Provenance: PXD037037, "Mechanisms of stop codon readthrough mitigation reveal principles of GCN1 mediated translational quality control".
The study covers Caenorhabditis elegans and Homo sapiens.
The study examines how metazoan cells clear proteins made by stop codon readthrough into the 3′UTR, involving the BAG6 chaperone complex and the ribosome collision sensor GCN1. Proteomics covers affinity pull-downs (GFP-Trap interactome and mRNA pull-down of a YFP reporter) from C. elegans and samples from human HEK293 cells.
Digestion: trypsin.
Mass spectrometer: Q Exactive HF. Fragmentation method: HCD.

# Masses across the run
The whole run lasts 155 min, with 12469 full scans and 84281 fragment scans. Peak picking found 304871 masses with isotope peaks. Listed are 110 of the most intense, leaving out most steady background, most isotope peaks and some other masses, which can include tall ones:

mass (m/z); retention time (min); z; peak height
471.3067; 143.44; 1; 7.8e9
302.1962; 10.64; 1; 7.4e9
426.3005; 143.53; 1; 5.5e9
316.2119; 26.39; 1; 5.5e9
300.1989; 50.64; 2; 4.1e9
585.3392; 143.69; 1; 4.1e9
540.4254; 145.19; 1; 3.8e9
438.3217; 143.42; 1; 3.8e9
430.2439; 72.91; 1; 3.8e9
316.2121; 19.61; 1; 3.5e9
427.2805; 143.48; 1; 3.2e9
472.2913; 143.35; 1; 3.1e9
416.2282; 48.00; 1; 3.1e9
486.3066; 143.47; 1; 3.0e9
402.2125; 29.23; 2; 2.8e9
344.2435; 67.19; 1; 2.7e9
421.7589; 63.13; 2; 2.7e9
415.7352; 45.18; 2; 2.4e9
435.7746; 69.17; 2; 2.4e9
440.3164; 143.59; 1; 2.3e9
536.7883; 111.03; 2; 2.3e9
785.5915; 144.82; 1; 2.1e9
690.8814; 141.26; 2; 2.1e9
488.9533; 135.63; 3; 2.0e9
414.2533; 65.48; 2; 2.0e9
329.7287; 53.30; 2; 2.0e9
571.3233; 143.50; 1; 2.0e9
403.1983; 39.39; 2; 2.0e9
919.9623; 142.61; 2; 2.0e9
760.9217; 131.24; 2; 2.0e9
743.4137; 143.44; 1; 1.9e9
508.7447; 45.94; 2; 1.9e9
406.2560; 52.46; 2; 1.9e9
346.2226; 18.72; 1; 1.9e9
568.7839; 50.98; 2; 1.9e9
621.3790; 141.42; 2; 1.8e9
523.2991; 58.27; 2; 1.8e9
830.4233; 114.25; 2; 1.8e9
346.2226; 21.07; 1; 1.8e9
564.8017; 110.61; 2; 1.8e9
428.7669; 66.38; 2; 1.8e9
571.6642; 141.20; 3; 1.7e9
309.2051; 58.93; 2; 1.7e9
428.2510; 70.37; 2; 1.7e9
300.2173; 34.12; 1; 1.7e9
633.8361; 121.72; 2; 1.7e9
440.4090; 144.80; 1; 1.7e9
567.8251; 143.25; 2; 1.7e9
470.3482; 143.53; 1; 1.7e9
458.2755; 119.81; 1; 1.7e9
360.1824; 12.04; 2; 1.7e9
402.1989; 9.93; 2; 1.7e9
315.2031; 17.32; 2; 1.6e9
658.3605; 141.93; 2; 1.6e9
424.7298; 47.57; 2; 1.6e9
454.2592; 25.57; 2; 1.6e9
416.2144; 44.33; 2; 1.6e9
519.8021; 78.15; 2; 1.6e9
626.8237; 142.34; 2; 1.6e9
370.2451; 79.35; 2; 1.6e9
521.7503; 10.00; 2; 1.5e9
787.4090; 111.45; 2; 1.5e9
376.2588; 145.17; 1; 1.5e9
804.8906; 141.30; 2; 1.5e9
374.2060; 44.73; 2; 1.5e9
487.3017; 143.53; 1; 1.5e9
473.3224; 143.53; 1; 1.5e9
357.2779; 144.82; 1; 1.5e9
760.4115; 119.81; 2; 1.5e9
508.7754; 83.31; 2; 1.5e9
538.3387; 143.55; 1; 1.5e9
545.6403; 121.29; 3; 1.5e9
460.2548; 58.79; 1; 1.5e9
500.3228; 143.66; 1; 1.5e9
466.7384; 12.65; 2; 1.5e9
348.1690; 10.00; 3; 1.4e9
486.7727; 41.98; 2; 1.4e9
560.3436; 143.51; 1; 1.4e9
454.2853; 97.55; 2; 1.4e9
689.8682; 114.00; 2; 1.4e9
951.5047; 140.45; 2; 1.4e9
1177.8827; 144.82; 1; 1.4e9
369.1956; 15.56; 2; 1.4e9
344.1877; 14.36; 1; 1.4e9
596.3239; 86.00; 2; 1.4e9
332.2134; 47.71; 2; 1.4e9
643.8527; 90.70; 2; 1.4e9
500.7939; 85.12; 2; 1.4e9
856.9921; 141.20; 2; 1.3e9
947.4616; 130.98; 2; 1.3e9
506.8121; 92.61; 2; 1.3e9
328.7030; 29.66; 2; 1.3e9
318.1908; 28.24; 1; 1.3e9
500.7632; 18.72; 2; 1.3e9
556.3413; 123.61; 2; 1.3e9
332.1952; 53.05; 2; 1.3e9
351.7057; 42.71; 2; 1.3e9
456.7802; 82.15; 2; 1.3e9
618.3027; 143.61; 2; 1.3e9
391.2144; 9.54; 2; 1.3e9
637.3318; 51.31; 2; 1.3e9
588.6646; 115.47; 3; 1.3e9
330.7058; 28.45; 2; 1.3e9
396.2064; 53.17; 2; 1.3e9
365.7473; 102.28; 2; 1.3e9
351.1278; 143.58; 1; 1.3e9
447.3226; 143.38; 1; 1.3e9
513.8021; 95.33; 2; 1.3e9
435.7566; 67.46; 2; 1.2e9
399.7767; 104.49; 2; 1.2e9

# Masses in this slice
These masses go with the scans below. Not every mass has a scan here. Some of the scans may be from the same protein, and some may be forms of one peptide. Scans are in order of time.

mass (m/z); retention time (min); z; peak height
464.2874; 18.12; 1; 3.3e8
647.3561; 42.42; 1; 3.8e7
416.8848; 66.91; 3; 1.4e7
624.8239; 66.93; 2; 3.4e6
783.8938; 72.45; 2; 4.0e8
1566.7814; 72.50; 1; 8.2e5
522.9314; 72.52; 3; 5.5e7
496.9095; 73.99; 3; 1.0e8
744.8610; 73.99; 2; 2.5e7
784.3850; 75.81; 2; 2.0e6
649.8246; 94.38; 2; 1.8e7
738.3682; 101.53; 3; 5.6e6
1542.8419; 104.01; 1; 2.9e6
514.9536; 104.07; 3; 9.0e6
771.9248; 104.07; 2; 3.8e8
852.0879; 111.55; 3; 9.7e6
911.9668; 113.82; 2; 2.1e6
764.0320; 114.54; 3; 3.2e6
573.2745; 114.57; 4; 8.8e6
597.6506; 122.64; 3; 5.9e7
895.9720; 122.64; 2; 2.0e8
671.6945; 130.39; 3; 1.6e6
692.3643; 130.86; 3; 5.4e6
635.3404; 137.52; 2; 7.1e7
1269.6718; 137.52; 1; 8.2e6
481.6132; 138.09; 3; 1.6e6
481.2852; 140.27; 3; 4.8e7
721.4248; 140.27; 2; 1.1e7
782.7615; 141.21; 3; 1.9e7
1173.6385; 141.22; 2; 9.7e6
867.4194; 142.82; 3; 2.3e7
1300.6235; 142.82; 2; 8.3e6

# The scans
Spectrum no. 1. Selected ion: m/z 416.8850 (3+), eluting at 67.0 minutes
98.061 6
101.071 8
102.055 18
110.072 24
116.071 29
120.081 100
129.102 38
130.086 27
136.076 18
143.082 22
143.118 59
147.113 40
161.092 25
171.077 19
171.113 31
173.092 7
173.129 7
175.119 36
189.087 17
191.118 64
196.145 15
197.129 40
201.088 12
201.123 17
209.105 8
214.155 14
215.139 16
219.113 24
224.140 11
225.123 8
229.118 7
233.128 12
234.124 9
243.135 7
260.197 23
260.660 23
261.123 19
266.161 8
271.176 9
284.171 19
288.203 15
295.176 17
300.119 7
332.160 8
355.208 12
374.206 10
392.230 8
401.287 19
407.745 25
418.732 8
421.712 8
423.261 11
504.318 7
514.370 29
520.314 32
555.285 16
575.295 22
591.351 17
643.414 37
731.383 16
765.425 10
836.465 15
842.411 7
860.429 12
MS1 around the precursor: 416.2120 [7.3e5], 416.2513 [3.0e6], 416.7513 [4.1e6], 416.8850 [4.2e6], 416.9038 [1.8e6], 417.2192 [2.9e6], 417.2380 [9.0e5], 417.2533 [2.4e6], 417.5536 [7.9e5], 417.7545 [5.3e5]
Fragment assignments:
mz,ion
120.081,imm(F)
191.118,a2
147.113,y1
129.102,y1-H2O
130.086,y1-NH3
219.113,b2
110.072,imm(H)
575.295,y5
284.171,y2
136.076,imm(Y)
102.055,imm(E)
860.429,y8
355.208,y3
266.161,y2-H2O
421.712,y8-H2O++
842.411,y8-H2O
Peptide: AFAVEGVGYAHK [secure]
From: Cytochrome b-c1 complex subunit 1, mitochondrial (ucr-1, P98080)

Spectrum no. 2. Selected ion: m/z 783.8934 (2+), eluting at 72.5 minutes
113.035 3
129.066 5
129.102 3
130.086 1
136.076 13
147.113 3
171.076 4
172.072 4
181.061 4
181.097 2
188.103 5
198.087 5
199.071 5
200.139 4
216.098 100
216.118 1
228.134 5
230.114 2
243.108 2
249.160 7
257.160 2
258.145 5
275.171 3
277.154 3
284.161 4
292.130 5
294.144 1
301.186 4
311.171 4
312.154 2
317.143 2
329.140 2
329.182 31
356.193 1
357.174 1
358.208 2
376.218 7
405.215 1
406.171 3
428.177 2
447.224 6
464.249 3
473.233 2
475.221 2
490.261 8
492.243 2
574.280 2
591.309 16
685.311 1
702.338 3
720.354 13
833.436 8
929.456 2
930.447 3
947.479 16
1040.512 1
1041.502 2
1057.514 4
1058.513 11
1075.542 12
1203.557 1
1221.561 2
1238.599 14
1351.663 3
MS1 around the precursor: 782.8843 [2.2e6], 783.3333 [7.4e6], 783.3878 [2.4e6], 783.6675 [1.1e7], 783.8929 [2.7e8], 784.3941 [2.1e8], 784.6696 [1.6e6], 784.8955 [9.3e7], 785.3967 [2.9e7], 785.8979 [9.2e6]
Fragment assignments:
mz,ion
216.098,b2
329.182,b3
591.309,y5
947.479,y8
1238.599,y10
720.354,y6
136.076,imm(Y)
1075.542,y9
1058.513,y9-NH3
833.436,y7
490.261,y4
376.218,y3
249.160,LY-CO internal
228.134,NL internal
258.145,y2-NH3
188.103,a2
292.130,YQ internal
198.087,b2-H2O
199.071,b2-NH3
200.139,NL-CO internal
301.186,a3
311.171,b3-H2O
147.113,y1
277.154,LY internal
930.447,y8-NH3
275.171,y2
406.171,YQN internal
129.102,y1-H2O
702.338,y6-H2O
464.249,a4
492.243,b4
243.108,QN internal
257.160,y2-H2O
230.114,TQ internal
312.154,b3-NH3
317.143,TNT internal
473.233,y4-NH3
574.280,y5-NH3
358.208,y3-H2O
475.221,b4-NH3
357.174,NLE internal
356.193,QNL internal
405.215,LYQ internal
130.086,y1-NH3
Peptide: TNLYQNLETNTQK [secure]
From: Cytochrome b-c1 complex subunit 1, mitochondrial (ucr-1, P98080)

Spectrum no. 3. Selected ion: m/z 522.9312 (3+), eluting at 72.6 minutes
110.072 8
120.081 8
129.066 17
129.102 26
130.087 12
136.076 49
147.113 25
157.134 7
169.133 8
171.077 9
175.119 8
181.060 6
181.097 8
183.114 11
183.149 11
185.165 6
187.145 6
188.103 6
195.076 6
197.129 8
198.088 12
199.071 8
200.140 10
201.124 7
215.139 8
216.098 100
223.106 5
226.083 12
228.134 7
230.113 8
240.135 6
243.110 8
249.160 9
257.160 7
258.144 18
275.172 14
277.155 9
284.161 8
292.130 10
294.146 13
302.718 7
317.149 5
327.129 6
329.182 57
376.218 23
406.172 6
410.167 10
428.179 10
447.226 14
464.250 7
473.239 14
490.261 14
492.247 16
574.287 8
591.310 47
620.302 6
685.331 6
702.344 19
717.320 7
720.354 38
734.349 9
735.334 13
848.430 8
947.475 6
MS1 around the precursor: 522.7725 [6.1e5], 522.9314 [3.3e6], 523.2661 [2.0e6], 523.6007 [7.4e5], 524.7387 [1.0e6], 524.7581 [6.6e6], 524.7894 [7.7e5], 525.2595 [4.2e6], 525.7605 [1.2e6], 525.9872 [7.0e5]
The same neutral mass as scan 2, at another charge and at about the same time. Shared peaks include that scan's b4, y1, y2, y3, y4, y5, y6 and y8.
Fragment assignments:
mz,ion
216.098,b2
329.182,b3
136.076,imm(Y)
591.310,y5
720.354,y6
129.102,y1-H2O
147.113,y1
376.218,y3
702.344,y6-H2O
258.144,y2-NH3
492.247,b4
473.239,y4-NH3
275.172,y2
490.261,y4
130.087,y1-NH3
198.088,b2-H2O
292.130,YQ internal
200.140,NL-CO internal
734.349,b6
249.160,LY-CO internal
277.155,LY internal
199.071,b2-NH3
243.110,QN internal
230.113,TQ internal
574.287,y5-NH3
717.320,b6-NH3
257.160,y2-H2O
464.250,a4
228.134,NL internal
620.302,b5
406.172,YQN internal
947.475,y8
188.103,a2
317.149,TNT internal
Peptide: TNLYQNLETNTQK [secure]
From: Cytochrome b-c1 complex subunit 1, mitochondrial (ucr-1, P98080)

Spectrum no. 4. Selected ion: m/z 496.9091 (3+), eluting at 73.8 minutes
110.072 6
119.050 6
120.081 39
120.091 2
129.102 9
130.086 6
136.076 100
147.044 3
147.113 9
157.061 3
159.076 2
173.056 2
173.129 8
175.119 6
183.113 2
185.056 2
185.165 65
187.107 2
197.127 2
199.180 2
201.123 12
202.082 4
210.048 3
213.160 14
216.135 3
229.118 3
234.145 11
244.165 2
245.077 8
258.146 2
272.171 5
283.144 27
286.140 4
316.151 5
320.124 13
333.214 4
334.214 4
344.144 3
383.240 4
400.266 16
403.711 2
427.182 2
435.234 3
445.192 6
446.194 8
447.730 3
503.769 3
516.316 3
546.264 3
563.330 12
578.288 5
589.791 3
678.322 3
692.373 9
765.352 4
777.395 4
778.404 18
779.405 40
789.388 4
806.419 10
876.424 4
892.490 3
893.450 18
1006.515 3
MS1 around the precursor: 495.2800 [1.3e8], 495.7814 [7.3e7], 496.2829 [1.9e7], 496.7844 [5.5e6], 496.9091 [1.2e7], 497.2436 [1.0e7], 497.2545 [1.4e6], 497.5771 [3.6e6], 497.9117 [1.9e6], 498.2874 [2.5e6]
Fragment assignments:
mz,ion
136.076,imm(Y)
120.081,imm(F)
283.144,a2
893.450,y7
400.266,y3
320.124,FGD internal
201.123,LS internal
563.330,y4
806.419,y6
129.102,y1-H2O
692.373,y5
147.113,y1
173.129,LS-CO internal
130.086,y1-NH3
316.151,DLS internal
202.082,SN internal
789.388,y6-NH3
876.424,y7-NH3
383.240,y3-NH3
286.140,GDL internal
229.118,DL internal
503.769,y8++
589.791,y10++
546.264,EYPR internal
173.056,GD internal
183.113,LS-H2O internal
403.711,y6++
Peptide: YFGDLSNEYPRK [secure]
From: Cytochrome b-c1 complex subunit 1, mitochondrial (ucr-1, P98080)

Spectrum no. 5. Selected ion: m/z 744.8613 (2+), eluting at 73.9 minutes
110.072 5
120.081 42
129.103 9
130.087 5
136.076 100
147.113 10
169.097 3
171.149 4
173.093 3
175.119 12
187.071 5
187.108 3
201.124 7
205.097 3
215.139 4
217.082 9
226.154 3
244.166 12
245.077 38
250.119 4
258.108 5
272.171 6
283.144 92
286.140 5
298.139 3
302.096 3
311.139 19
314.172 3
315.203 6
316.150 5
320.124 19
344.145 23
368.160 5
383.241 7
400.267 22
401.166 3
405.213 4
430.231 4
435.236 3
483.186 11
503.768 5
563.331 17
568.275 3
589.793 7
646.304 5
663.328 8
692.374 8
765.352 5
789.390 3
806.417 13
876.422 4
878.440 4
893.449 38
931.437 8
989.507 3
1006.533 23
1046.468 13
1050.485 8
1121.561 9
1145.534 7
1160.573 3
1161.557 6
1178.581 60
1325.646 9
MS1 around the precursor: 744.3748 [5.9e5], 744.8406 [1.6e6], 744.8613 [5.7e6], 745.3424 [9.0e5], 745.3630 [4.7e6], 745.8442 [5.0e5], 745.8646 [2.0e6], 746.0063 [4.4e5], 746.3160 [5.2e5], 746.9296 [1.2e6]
The same neutral mass as scan 4, in a different charge state and at about the same time. The peaks in common include that scan's y1, y3, y4, y5, y6, y7, y8++ and y10++.
Fragment assignments:
mz,ion
136.076,imm(Y)
283.144,a2
1178.581,y10
120.081,imm(F)
893.449,y7
1006.533,y8
400.267,y3
311.139,b2
320.124,FGD internal
563.331,y4
806.417,y6
483.186,b4
147.113,y1
1121.561,y9
1325.646,y11
129.103,y1-H2O
663.328,y11++
692.374,y5
383.241,y3-NH3
201.124,LS internal
589.793,y10++
1161.557,y10-NH3
368.160,b3
316.150,DLS internal
130.087,y1-NH3
286.140,GDL internal
503.768,y8++
876.422,y7-NH3
789.390,y6-NH3
205.097,FG internal
298.139,DLS-H2O internal
1160.573,y10-H2O
989.507,y8-NH3
Peptide: YFGDLSNEYPRK [secure]
From: Cytochrome b-c1 complex subunit 1, mitochondrial (ucr-1, P98080)

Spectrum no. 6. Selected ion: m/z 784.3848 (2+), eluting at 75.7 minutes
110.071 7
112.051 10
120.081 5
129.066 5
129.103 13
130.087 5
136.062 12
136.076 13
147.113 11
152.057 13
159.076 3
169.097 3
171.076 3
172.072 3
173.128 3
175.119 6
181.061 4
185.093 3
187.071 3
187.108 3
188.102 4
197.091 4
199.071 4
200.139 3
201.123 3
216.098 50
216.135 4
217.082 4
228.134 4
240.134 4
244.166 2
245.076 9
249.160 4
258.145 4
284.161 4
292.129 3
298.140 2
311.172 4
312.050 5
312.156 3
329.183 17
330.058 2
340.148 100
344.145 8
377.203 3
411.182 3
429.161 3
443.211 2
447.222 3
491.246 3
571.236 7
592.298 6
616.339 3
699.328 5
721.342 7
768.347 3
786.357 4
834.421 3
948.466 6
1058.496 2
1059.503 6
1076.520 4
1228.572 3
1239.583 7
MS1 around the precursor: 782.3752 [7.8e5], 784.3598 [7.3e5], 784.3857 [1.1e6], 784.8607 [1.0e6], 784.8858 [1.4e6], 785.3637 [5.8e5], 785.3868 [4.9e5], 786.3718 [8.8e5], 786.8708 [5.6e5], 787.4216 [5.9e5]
Against scan 2, the neutral mass is about 0.98 Da heavier. Shared peaks include scan 2's b2, b3 and y1. Shifted by that mass: scan 2's y3 to 377.203, y4 to 491.246, y5 to 592.298, y6 to 721.342, y7 to 834.421.
Fragment assignments:
mz,ion
216.098,b2
329.183,b3
129.103,y1-H2O
136.076,imm(Y)
147.113,y1
721.342,y6
1239.583,y10
948.466,y8
1059.503,b9-H2O
592.298,y5
130.087,y1-NH3
258.145,y2-H2O
1076.520,y9
199.071,b2-NH3
188.102,a2
311.172,b3-H2O
491.246,y4
834.421,y7
377.203,y3
312.156,b3-NH3
Peptide: TNLYQNLETNTQ(+0.98)K [probable] / TNLYQNLETN(+0.98)TQK [outside chance]
Same sequence; the site is what is uncertain.
From: Cytochrome b-c1 complex subunit 1, mitochondrial (ucr-1, P98080)

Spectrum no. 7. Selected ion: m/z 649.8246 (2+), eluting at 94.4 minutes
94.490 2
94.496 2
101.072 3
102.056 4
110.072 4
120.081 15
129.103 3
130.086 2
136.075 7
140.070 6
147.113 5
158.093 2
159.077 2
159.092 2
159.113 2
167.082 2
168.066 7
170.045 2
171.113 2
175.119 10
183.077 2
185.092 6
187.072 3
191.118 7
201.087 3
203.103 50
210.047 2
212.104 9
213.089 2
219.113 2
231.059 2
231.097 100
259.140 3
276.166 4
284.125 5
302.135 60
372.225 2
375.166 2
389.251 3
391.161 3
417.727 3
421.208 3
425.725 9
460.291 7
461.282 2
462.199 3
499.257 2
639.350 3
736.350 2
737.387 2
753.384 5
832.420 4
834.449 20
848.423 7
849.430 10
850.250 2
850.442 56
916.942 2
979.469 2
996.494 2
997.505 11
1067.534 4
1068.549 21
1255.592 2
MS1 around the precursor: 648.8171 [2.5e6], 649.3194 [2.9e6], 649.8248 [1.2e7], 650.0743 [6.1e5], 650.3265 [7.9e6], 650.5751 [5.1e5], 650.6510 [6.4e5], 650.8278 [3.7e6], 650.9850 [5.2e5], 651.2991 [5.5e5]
Fragment assignments: nothing assigned
Peptide: unassigned

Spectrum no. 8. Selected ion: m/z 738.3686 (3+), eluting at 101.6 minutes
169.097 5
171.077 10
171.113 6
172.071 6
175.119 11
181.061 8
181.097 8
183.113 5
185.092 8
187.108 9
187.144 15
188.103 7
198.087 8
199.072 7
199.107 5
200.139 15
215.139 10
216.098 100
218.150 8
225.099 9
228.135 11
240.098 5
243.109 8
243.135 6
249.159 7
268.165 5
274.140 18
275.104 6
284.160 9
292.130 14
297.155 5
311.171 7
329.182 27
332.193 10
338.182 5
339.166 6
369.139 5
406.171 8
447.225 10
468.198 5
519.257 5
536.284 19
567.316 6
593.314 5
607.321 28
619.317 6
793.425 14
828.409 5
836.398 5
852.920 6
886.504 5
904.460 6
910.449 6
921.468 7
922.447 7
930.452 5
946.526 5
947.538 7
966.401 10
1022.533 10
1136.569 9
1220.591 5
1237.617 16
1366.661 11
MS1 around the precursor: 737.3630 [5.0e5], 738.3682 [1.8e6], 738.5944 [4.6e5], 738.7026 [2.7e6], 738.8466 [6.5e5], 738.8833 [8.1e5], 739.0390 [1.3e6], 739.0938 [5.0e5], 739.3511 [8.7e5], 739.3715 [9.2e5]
Relative to scan 2, this peptide measures about 646.31 Da heavier. Shared peaks include scan 2's b2 and b3. Shifted by that mass: that scan's y1 to 793.425 (y7 here), y3 to 1022.533 (y9 here), y4 to 1136.569 (y10 here), y5 to 1237.617 (y11 here), y6 to 1366.661 (y12 here).
Fragment assignments:
mz,ion
216.098,b2
607.321,y6
329.182,b3
536.284,y5
1237.617,y11
200.139,y2-H2O
292.130,YQ internal
793.425,y7
1366.661,y12
228.135,NL internal
215.139,LE-CO internal
332.193,y3
1022.533,y9
1136.569,y10
218.150,y2
243.109,QN internal
198.087,b2-H2O
406.171,YQN internal
311.171,b3-H2O
199.072,b2-NH3
188.103,a2
904.460,y8-NH3
243.135,LE internal
619.317,y11++
852.920,y15-NH3++
519.257,y5-NH3
1220.591,y11-NH3
Peptide: TNLYQNLETNTQK(+58.01)AGFNAK [favoured]
From: Cytochrome b-c1 complex subunit 1, mitochondrial (ucr-1, P98080), if the peptide is right

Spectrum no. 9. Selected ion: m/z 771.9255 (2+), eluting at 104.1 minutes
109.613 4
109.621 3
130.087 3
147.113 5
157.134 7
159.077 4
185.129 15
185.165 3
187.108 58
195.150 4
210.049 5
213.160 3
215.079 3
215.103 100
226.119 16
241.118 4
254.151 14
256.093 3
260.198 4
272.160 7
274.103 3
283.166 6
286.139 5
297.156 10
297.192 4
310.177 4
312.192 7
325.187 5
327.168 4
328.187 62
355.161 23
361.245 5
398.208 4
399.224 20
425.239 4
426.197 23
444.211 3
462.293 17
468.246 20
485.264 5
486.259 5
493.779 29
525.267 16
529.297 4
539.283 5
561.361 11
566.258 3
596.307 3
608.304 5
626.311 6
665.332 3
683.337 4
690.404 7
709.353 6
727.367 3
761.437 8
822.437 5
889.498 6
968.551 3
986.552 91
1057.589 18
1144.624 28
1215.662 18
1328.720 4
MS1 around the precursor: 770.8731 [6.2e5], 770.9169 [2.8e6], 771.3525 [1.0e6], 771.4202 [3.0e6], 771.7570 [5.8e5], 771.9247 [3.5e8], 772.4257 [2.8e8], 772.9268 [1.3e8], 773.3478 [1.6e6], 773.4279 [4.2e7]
Fragment assignments:
mz,ion
215.103,b2
986.552,y9
328.187,b3
187.108,a2
493.779,y9++
1144.624,y11
426.197,PQAE internal
399.224,b4
468.246,b5-H2O
1215.662,y12
1057.589,y10
462.293,y4
226.119,PQ internal
525.267,PQAEV internal
185.129,LA internal
254.151,LAS-H2O internal
561.361,y5
297.156,APQ internal
761.437,y7
272.160,LAS internal
157.134,LA-CO internal
690.404,y6
889.498,y8
626.311,PQAEVT internal
361.245,y3
147.113,y1
539.283,b6-H2O
485.264,y9-NH3++
486.259,b5
529.297,y10++
327.168,ASAP internal
260.198,y2
159.077,AS internal
310.177,b3-H2O
130.087,y1-NH3
213.160,VL internal
185.165,VL-CO internal
968.551,y9-H2O
Peptide: DVLASAPQAEVTTLK [secure]
From: Cytochrome b-c1 complex subunit 1, mitochondrial (ucr-1, P98080)

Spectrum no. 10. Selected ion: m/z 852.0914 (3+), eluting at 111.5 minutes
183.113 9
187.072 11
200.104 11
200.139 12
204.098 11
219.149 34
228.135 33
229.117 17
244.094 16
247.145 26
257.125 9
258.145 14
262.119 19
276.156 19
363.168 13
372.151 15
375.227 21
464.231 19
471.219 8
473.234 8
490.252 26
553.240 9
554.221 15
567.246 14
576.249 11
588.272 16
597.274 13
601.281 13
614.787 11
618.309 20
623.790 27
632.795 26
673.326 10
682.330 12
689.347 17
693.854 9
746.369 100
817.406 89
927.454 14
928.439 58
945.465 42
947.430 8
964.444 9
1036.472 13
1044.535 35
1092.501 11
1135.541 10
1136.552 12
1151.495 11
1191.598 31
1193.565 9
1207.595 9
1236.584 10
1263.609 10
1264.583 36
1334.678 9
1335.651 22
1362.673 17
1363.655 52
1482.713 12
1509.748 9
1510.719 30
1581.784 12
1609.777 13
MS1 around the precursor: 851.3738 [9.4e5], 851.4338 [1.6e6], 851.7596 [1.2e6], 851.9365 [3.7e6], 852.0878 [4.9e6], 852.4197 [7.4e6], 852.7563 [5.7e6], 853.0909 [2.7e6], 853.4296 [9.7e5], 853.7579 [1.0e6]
Fragment assignments:
mz,ion
746.369,y7
817.406,y8
928.439,y9-NH3
1363.655,b12
945.465,y9
1264.583,b11
1044.535,y10
219.149,VF-CO internal
228.135,VQ internal
1191.598,y11
1510.719,b13
623.790,b11-H2O++
632.795,b11++
490.252,y4
247.145,VF internal
1335.651,a12
375.227,y3
618.309,y5
276.156,y2
464.231,y9-H2O++
689.347,y6
229.117,b2
588.272,b10-H2O++
244.094,DQ internal
372.151,GAQD internal
258.145,y2-H2O
927.454,y9-H2O
601.281,y5-NH3
597.274,b10++
1609.777,b14
682.330,b12++
1581.784,a14
200.139,VQ-CO internal
200.104,QA internal
1092.501,b9
1236.584,a11
673.326,b12-H2O++
257.125,QAG internal
964.444,b8
473.234,y9++
Peptide: LN(+0.98)SFTERDQTAVFVQAGAQDVEK [probable]
From: Cytochrome b-c1 complex subunit 1, mitochondrial (ucr-1, P98080)

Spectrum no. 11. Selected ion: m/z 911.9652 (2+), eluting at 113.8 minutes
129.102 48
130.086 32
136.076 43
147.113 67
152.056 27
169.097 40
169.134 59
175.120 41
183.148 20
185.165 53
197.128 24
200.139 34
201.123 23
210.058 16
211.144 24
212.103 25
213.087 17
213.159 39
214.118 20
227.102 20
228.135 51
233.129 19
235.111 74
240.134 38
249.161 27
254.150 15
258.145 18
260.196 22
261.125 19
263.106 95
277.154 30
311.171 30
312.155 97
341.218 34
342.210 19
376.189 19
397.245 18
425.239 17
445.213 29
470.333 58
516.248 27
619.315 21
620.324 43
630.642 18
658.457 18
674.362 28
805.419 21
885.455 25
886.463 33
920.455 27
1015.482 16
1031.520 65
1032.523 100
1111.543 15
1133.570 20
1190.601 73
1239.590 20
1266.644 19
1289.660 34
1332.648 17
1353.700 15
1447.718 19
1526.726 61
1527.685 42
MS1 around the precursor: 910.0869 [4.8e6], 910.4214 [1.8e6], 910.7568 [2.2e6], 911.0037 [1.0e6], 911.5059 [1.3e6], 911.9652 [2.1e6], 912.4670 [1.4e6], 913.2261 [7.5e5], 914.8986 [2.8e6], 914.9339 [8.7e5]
Fragment assignments:
mz,ion
263.106,b2
235.111,a2
1190.601,y13
147.113,y1
228.135,AVG internal
129.102,y1-H2O
620.324,y6
240.134,SAV-H2O internal
1289.660,y14
130.086,y1-NH3
445.213,b4-H2O
920.455,y9
516.248,b5-H2O
885.455,b10-H2O
214.118,VGG internal
1133.570,y12
376.189,b3
1447.718,y16
258.145,SAV internal
Peptide: M(+31.99)VLSAVGGGVSNVSSLADK [outside chance]
From: Cytochrome b-c1 complex subunit 1, mitochondrial (ucr-1, P98080), if the peptide is right

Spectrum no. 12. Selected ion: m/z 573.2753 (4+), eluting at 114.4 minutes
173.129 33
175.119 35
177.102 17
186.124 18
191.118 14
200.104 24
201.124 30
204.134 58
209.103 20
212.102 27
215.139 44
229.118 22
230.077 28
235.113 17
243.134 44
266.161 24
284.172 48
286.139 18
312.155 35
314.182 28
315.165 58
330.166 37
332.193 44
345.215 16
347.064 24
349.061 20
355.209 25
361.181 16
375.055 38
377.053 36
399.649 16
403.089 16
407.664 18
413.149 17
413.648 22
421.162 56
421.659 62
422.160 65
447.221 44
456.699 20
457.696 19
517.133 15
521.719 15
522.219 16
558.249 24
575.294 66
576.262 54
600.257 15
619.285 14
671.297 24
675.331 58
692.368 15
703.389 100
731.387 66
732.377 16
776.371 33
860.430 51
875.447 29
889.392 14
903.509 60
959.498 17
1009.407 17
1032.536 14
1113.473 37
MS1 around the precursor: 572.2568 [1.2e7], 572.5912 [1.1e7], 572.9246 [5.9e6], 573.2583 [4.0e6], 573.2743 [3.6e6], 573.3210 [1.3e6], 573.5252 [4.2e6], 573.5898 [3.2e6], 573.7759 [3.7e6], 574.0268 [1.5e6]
Relative to scan 1, the neutral mass is about 1041.44 Da heavier. Recurring here: that scan's y2, y3, y5 and y8.
Fragment assignments:
mz,ion
731.387,y7
575.294,y5
860.430,y8
284.172,y2
1113.473,b10
230.077,b2
355.209,y3
266.161,y2-H2O
959.498,y9
522.219,b9++ isotope
521.719,b9++
Peptide: NDNVPHMYAAFAVEGVGYAHK [probable]
From: Cytochrome b-c1 complex subunit 1, mitochondrial (ucr-1, P98080)

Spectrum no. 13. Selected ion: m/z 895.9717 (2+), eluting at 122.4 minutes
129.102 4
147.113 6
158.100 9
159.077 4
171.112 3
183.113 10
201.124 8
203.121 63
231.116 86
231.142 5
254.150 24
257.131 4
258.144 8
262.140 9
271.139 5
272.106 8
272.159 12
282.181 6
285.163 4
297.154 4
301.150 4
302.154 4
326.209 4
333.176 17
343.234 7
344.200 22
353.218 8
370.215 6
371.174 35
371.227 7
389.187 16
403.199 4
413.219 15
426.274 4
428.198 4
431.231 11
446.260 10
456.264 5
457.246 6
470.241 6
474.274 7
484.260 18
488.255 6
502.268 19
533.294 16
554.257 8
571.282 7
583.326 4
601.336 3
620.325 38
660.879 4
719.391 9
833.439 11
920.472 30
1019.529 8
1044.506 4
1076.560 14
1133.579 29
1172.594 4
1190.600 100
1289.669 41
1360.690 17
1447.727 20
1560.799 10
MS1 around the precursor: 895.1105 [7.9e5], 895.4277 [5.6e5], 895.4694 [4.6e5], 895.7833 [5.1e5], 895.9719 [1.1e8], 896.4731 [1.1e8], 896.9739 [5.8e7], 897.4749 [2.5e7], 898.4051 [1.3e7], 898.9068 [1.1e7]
Fragment assignments:
mz,ion
1190.600,y13
231.116,b2
203.121,a2
1289.669,y14
620.325,y6
920.472,y9
1133.579,y12
254.150,LSA-H2O internal
344.200,b3
1447.727,y16
502.268,b5
484.260,b5-H2O
333.176,y3
1360.690,y15
533.294,y5
413.219,b4-H2O
1076.560,y11
272.159,LSA internal
833.439,y8
431.231,b4
446.260,y4
183.113,LS-H2O internal
262.140,y2
719.391,y7
201.124,LS internal
1019.529,y10
258.144,SAV internal
474.274,a5
371.227,VLSA internal
147.113,y1
271.139,VGGG internal
1172.594,y13-H2O
129.102,y1-H2O
583.326,b6-H2O
159.077,SA internal
301.150,VSN internal
601.336,b6
171.112,AV internal
Peptide: MVLSAVGGGVSNVSSLADK [secure]
From: Cytochrome b-c1 complex subunit 1, mitochondrial (ucr-1, P98080)

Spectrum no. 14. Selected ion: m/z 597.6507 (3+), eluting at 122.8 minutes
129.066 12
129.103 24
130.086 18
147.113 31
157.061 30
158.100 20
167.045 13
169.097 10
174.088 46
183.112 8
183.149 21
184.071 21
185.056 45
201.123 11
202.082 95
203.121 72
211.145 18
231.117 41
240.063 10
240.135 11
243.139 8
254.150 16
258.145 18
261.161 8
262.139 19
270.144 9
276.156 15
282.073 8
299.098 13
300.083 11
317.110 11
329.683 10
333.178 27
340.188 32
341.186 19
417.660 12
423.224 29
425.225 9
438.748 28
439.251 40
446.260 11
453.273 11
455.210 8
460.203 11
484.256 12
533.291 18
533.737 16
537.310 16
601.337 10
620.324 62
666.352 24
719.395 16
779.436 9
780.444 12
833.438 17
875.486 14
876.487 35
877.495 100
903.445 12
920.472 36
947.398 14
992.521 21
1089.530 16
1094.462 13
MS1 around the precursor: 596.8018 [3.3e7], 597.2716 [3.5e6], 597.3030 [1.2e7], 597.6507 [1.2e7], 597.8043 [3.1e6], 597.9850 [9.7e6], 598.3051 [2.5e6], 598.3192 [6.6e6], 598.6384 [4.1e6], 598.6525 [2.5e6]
Same neutral mass as scan 13, at another charge and at about the same time. Recurring here: that scan's y2, y3, y4, y5, y6, y7, y8 and y9.
Fragment assignments:
mz,ion
203.121,a2
620.324,y6
231.117,b2
920.472,y9
147.113,y1
333.178,y3
129.103,y1-H2O
262.139,y2
258.145,y5-H2O++
533.291,y5
130.086,y1-NH3
833.438,y8
719.395,y7
484.256,b5-H2O
903.445,y9-NH3
446.260,y4
601.337,b6
Peptide: MVLSAVGGGVSNVSSLADK [secure]
From: Cytochrome b-c1 complex subunit 1, mitochondrial (ucr-1, P98080)

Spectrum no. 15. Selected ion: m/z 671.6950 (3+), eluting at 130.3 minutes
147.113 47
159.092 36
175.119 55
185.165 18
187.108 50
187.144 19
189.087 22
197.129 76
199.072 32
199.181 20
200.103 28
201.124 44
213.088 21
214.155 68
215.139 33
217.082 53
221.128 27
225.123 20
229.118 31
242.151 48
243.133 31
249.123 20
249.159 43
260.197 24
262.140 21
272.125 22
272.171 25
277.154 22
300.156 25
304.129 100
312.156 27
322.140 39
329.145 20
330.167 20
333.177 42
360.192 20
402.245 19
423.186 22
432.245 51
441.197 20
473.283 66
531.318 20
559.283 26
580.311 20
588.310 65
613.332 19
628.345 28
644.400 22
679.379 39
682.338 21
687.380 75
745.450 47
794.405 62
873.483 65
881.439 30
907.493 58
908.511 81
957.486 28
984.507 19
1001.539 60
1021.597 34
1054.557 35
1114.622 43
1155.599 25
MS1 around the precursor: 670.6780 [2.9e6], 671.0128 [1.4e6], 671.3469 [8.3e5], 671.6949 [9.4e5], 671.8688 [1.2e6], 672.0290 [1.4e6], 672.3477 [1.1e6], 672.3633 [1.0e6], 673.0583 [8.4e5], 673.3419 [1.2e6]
Fragment assignments:
mz,ion
687.380,y7
214.155,a2
473.283,y5
588.310,y6
873.483,y8
1001.539,y9
175.119,y1
242.151,b2
1114.622,y10
881.439,b8-H2O
200.103,AGA internal
312.156,b3-NH3
682.338,b6-H2O
330.167,LSE internal
329.145,EAQ internal
441.197,b4-NH3
225.123,b2-NH3
613.332,y11-NH3++
402.245,y4
984.507,y9-NH3
Peptide: QLSELEAQIQK(+58.01)VDAGAVR [favoured]
From: Cytochrome b-c1 complex subunit 1, mitochondrial (ucr-1, P98080), if the peptide is right

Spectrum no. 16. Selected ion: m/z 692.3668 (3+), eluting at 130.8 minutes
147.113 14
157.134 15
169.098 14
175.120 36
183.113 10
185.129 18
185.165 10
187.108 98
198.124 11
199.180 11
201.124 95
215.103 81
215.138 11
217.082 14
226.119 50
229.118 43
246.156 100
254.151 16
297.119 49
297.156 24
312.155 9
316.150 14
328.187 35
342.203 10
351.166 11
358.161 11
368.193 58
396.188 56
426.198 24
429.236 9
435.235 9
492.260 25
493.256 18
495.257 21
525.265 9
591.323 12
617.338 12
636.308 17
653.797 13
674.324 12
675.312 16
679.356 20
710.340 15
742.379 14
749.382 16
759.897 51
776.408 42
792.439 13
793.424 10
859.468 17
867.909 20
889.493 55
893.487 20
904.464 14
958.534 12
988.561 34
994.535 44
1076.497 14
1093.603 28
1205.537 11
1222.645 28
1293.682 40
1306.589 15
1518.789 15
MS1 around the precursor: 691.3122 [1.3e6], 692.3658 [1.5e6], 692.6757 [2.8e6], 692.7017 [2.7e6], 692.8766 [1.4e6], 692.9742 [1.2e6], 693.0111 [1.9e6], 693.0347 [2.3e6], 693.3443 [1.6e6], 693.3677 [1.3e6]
Compared with scan 9, the neutral mass is about 532.24 Da heavier. Shared peaks include scan 9's b2 and b3. Shifted by that mass: scan 9's y1 to 679.356 (y5 here), y2 to 792.439 (y6 here), y3 to 893.487 (y7 here), y4 to 994.535 (y8 here), y5 to 1093.603 (y9 here).
Fragment assignments:
mz,ion
187.108,a2
215.103,b2
368.193,APQA internal
759.897,y13++
994.535,y8
1293.682,y11
175.120,y1
328.187,b3
1093.603,y9
1222.645,y10
297.156,APQ internal
426.198,PQAE internal
679.356,y5
893.487,y7
493.256,y4
1518.789,y13
792.439,y6
525.265,PQAEV internal
Peptide: DVLASAPQAEVTTLK(+58.01)NGFR [favoured]
From: Cytochrome b-c1 complex subunit 1, mitochondrial (ucr-1, P98080), if the peptide is right

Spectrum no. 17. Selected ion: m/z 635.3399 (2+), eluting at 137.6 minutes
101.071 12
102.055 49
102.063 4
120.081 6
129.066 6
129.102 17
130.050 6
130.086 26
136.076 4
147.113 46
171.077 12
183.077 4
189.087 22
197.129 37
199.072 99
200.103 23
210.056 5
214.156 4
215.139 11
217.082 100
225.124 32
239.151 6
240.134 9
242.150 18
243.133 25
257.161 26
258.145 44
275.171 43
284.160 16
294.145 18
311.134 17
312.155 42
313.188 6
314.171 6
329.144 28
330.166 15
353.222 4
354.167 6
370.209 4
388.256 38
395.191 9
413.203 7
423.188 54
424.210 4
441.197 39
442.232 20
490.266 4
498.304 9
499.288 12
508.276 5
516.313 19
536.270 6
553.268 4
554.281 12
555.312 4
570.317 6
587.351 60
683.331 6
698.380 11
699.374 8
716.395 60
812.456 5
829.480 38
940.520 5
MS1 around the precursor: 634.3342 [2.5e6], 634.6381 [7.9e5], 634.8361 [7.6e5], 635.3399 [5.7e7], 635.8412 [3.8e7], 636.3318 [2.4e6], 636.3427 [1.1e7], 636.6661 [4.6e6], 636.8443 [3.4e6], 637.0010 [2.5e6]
Fragment assignments:
mz,ion
217.082,SE internal
199.072,SE-H2O internal
587.351,y5
716.395,y6
423.188,b4-H2O
102.055,imm(E)
147.113,y1
258.145,y2-NH3
275.171,y2
312.155,b3
441.197,b4
388.256,y3
829.480,y7
197.129,a2
225.124,b2
329.144,EAQ internal
130.086,y1-NH3
257.161,y2-H2O
243.133,EL internal
200.103,AQ internal
189.087,SE-CO internal
442.232,LEAQ internal
516.313,y4
294.145,b3-H2O
242.150,QI internal
311.134,EAQ-H2O internal
129.102,y1-H2O
284.160,a3
330.166,LSE internal
101.071,imm(Q)
554.281,b5
499.288,y4-NH3
215.139,EL-CO internal
698.380,y6-H2O
498.304,y4-H2O
699.374,y6-NH3
413.203,a4
536.270,b5-H2O
683.331,b6
314.171,LEA internal
313.188,AQI internal
812.456,y7-NH3
370.209,QIQ internal
214.156,QI-CO internal
Peptide: (-17.03)-QLSELEAQIQK [secure]
From: Cytochrome b-c1 complex subunit 1, mitochondrial (ucr-1, P98080)

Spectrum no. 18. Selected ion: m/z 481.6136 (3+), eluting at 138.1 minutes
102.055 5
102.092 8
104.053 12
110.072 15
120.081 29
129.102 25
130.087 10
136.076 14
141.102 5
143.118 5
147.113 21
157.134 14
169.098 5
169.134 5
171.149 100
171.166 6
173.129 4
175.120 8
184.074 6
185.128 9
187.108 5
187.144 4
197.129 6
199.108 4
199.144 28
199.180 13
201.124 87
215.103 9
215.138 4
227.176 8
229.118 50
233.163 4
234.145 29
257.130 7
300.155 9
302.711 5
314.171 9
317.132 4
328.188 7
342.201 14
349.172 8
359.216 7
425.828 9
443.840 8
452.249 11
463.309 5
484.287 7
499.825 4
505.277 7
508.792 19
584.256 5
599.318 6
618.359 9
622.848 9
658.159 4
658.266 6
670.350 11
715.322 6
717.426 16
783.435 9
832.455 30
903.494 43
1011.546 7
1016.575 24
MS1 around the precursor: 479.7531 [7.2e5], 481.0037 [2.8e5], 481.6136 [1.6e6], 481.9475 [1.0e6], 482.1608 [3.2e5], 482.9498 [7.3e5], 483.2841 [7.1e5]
Fragment assignments:
mz,ion
171.149,a2
201.124,DI-CO internal
229.118,DI internal
903.494,y8
832.455,y7
234.145,y2
199.144,b2
129.102,y1-H2O
1016.575,y9
147.113,y1
508.792,y9++
717.426,y6
342.201,DIL internal
157.134,LA-CO internal
199.180,IL-CO internal
452.249,y8++
130.087,y1-NH3
300.155,LAD internal
622.848,y11++
618.359,y5
215.103,VD internal
185.128,LA internal
314.171,b3
227.176,IL internal
349.172,y3
484.287,DVLR internal
359.216,y6++
328.188,VDI internal
505.277,y4
187.108,VD-CO internal
Peptide: VVDILADVLRN(+0.98)SK [secure]
From: Cytochrome b-c1 complex subunit 1, mitochondrial (ucr-1, P98080)

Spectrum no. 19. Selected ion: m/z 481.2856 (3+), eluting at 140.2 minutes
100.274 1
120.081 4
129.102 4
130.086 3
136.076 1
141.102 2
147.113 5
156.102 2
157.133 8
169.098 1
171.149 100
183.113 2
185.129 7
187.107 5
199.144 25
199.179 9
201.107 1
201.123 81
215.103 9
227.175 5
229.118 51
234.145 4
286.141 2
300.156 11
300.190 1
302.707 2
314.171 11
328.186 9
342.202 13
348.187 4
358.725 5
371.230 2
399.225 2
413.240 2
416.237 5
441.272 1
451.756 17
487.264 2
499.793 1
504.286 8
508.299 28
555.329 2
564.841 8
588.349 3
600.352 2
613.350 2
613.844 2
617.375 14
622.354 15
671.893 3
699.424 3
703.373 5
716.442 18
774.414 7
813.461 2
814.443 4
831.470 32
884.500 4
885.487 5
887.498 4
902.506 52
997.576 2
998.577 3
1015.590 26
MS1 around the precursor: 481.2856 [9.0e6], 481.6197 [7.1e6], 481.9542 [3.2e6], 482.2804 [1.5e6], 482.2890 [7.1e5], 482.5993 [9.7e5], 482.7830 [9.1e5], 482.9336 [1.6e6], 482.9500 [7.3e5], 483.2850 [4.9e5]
Compared with scan 18, the neutral mass is about 0.98 Da lighter. Recurring here: scan 18's b2, b3, y1 and y2. Shifted by that mass, divided by the ion's charge: that scan's y3 to 348.187, y4 to 504.286, y5 to 617.375, y6 to 716.442, y6++ to 358.725.
Fragment assignments:
mz,ion
171.149,a2
201.123,DI-CO internal
902.506,y8
229.118,DI internal
831.470,y7
508.299,y9++
1015.590,y9
199.144,b2
716.442,y6
451.756,y8++
622.354,y11++
617.375,y5
342.202,DIL internal
300.156,LAD internal
314.171,b3
328.186,VDI internal
199.179,IL-CO internal
215.103,VD internal
504.286,y4
157.133,LA-CO internal
564.841,y10++
185.129,LA internal
147.113,y1
885.487,y8-NH3
227.175,IL internal
416.237,y7++
187.107,VD-CO internal
358.725,y6++
129.102,y1-H2O
814.443,y7-NH3
348.187,y3
884.500,y8-H2O
234.145,y2
130.086,y1-NH3
671.893,y12++
600.352,y5-NH3
399.225,LADV internal
997.576,y9-H2O
286.141,ADV internal
487.264,y4-NH3
413.240,DILA internal
813.461,y7-H2O
613.844,y11-NH3++
613.350,y11-H2O++
441.272,VDIL internal
Peptide: VVDILADVLRNSK [secure]
From: Cytochrome b-c1 complex subunit 1, mitochondrial (ucr-1, P98080)

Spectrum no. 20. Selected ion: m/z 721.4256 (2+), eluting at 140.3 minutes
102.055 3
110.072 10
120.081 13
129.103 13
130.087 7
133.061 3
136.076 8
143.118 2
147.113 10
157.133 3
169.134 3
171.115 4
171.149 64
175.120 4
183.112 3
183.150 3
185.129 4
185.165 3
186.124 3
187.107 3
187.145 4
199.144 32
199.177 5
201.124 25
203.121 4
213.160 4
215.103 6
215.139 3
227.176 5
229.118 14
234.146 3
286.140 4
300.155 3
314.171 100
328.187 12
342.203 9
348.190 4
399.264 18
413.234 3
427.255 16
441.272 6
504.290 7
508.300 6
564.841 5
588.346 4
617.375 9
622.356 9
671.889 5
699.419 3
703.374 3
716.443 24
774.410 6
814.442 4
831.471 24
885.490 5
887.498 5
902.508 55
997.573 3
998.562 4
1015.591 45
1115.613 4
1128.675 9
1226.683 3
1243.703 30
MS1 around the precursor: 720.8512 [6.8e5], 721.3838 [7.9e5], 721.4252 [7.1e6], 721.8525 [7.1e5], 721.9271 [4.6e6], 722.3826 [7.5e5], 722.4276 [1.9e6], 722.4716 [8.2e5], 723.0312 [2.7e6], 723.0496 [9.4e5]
The same neutral mass as scan 19, in a different charge state and at about the same time. The peaks in common include that scan's y6, y7, y8, y9, y9++, y10++, y11++ and y12++.
Fragment assignments:
mz,ion
314.171,b3
171.149,a2
902.508,y8
1015.591,y9
199.144,b2
1243.703,y11
201.124,DI-CO internal
831.471,y7
716.443,y6
399.264,a4
427.255,b4
229.118,DI internal
129.103,y1-H2O
328.187,VDI internal
147.113,y1
1128.675,y10
342.203,DIL internal
617.375,y5
622.356,y11++
130.087,y1-NH3
504.290,y4
215.103,VD internal
441.272,VDIL internal
508.300,y9++
564.841,y10++
227.176,IL internal
885.490,y8-NH3
671.889,y12++
286.140,ADV internal
348.190,y3
998.562,y9-NH3
213.160,VL internal
814.442,y7-NH3
185.129,LA internal
1226.683,y11-NH3
185.165,VL-CO internal
187.107,VD-CO internal
234.146,y2
300.155,LAD internal
157.133,LA-CO internal
997.573,y9-H2O
699.419,y6-NH3
Peptide: VVDILADVLRNSK [secure]
From: Cytochrome b-c1 complex subunit 1, mitochondrial (ucr-1, P98080)

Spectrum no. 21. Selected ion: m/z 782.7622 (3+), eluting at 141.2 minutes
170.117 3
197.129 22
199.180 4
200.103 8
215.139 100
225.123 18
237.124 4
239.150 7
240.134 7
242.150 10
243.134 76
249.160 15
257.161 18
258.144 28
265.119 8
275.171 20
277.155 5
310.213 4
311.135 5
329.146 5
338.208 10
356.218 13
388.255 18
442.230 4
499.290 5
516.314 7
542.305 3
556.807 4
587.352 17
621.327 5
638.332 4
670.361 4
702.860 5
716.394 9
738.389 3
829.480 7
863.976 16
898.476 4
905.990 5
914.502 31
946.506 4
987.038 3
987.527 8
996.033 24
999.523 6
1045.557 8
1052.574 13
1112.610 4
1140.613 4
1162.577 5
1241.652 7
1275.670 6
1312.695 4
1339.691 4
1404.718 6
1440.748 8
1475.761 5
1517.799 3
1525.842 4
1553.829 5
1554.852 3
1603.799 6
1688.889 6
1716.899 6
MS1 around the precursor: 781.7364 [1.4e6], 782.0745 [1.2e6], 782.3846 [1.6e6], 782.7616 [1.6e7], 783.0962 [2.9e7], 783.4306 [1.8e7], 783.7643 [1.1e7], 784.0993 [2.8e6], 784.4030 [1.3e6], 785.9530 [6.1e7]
Relative to scan 17, the neutral mass is about 1076.60 Da heavier. Shared peaks include that scan's y2, y3, y4, y5, y6 and y7. Shifted by that mass: scan 17's b4 to 1517.799 (b13 here).
Fragment assignments:
mz,ion
215.139,a2
243.134,b2
914.502,y16++
258.144,y2-NH3
996.033,y17++
275.171,y2
257.161,y2-H2O
388.255,y3
225.123,b2-H2O
587.352,y5
863.976,y15++
249.160,LY-CO internal
356.218,b3
1052.574,y18++
242.150,QL internal
338.208,b3-H2O
716.394,y6
200.103,AQ internal
265.119,YT internal
987.527,y17-NH3++
1045.557,y9
829.480,y7
516.314,y4
905.990,y16-NH3++
329.146,EAQ internal
499.290,y4-NH3
277.155,LY internal
311.135,EAQ-H2O internal
237.124,YT-CO internal
442.230,LEAQ internal
1517.799,b13
Peptide: ELLYTGNLRQLSELEAQIQK [secure]
From: Cytochrome b-c1 complex subunit 1, mitochondrial (ucr-1, P98080)

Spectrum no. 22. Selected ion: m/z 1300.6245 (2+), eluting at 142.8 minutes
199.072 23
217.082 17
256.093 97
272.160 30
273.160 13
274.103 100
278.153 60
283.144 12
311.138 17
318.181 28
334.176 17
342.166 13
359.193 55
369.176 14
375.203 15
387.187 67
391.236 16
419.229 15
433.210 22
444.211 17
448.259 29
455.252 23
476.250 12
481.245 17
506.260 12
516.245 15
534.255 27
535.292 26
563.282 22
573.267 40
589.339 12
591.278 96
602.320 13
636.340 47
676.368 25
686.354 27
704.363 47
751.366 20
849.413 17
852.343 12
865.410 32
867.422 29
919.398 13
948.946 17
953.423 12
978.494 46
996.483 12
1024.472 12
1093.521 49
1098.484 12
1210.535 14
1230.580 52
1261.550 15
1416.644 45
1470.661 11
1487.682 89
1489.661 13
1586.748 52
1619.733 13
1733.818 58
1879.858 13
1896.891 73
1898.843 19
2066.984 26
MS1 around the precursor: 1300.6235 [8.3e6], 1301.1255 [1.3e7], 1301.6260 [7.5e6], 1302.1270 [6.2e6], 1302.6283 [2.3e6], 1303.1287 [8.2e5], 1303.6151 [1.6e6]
Fragment assignments:
mz,ion
274.103,b3
256.093,b3-H2O
591.278,b6
1487.682,y14
1896.891,y17
387.187,b4
278.153,y2
1733.818,y16
359.193,a4
1586.748,y15
1230.580,y11
1093.521,y10
704.363,b7
636.340,y6
978.494,y9
1416.644,y13
573.267,b6-H2O
865.410,y8
272.160,TGL internal
448.259,y4
867.422,b8
318.181,GLF internal
534.255,b5
686.354,b7-H2O
2066.984,y19
535.292,y5
676.368,a7
199.072,b2-H2O
563.282,a6
433.210,FVAD internal
751.366,y7
217.082,b2
849.413,b8-H2O
334.176,GIY internal
311.138,YF internal
481.245,FGIY internal
444.211,LNDT internal
948.946,y17++
391.236,y3
375.203,GLFG internal
419.229,TGLF internal
516.245,b5-H2O
369.176,b4-H2O
1879.858,y17-NH3
283.144,YF-CO internal
1024.472,b19-H2O++
506.260,a5
996.483,b9-H2O
1470.661,y14-NH3
Peptide: DTGLFGIYFVADAHDLNDTSGIMK [secure]
From: Cytochrome b-c1 complex subunit 1, mitochondrial (ucr-1, P98080)

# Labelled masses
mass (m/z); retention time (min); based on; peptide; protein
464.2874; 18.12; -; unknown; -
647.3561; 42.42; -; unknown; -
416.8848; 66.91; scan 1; AFAVEGVGYAHK; ucr-1
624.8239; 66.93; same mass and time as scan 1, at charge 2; AFAVEGVGYAHK; ucr-1
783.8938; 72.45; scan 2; TNLYQNLETNTQK; ucr-1
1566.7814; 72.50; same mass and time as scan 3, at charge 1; TNLYQNLETNTQK; ucr-1
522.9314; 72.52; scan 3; TNLYQNLETNTQK; ucr-1
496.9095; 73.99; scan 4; YFGDLSNEYPRK; ucr-1
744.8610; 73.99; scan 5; YFGDLSNEYPRK; ucr-1
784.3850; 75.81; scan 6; TNLYQNLETNTQ(+0.98)K (site uncertain); ucr-1
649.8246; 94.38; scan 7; unknown; -
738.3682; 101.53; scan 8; TNLYQNLETNTQK(+58.01)AGFNAK (uncertain); ucr-1, if the peptide is right
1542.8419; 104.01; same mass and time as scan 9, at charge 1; DVLASAPQAEVTTLK; ucr-1
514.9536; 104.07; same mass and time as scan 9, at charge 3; DVLASAPQAEVTTLK; ucr-1
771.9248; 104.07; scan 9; DVLASAPQAEVTTLK; ucr-1
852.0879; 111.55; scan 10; LN(+0.98)SFTERDQTAVFVQAGAQDVEK; ucr-1
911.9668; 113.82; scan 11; M(+31.99)VLSAVGGGVSNVSSLADK (only a guess); ucr-1, if the peptide is right
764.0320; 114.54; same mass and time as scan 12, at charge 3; NDNVPHMYAAFAVEGVGYAHK; ucr-1
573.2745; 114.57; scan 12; NDNVPHMYAAFAVEGVGYAHK; ucr-1
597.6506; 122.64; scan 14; MVLSAVGGGVSNVSSLADK; ucr-1
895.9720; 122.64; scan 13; MVLSAVGGGVSNVSSLADK; ucr-1
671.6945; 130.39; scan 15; QLSELEAQIQK(+58.01)VDAGAVR (uncertain); ucr-1, if the peptide is right
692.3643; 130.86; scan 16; DVLASAPQAEVTTLK(+58.01)NGFR (uncertain); ucr-1, if the peptide is right
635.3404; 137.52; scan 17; (-17.03)-QLSELEAQIQK; ucr-1
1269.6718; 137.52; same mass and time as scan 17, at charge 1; (-17.03)-QLSELEAQIQK; ucr-1
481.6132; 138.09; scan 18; VVDILADVLRN(+0.98)SK; ucr-1
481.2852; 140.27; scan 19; VVDILADVLRNSK; ucr-1
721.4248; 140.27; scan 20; VVDILADVLRNSK; ucr-1
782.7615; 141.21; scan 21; ELLYTGNLRQLSELEAQIQK; ucr-1
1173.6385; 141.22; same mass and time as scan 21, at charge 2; ELLYTGNLRQLSELEAQIQK; ucr-1
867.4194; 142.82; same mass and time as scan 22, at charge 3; DTGLFGIYFVADAHDLNDTSGIMK; ucr-1
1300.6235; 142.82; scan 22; DTGLFGIYFVADAHDLNDTSGIMK; ucr-1

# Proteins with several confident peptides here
- Scans 1, 2, 3, 4, 5, 6, 9, 10, 12, 13, 14, 17, 18, 19, 20, 21 and 22: 11 peptides of Cytochrome b-c1 complex subunit 1, mitochondrial (ucr-1, P98080). These scans cover residues 30-44, 110-145, 219-249, 267-287, 338-361, 388-400 and 407-426 of its 471 residues. Scans 8, 11, 15 and 16 may belong here too.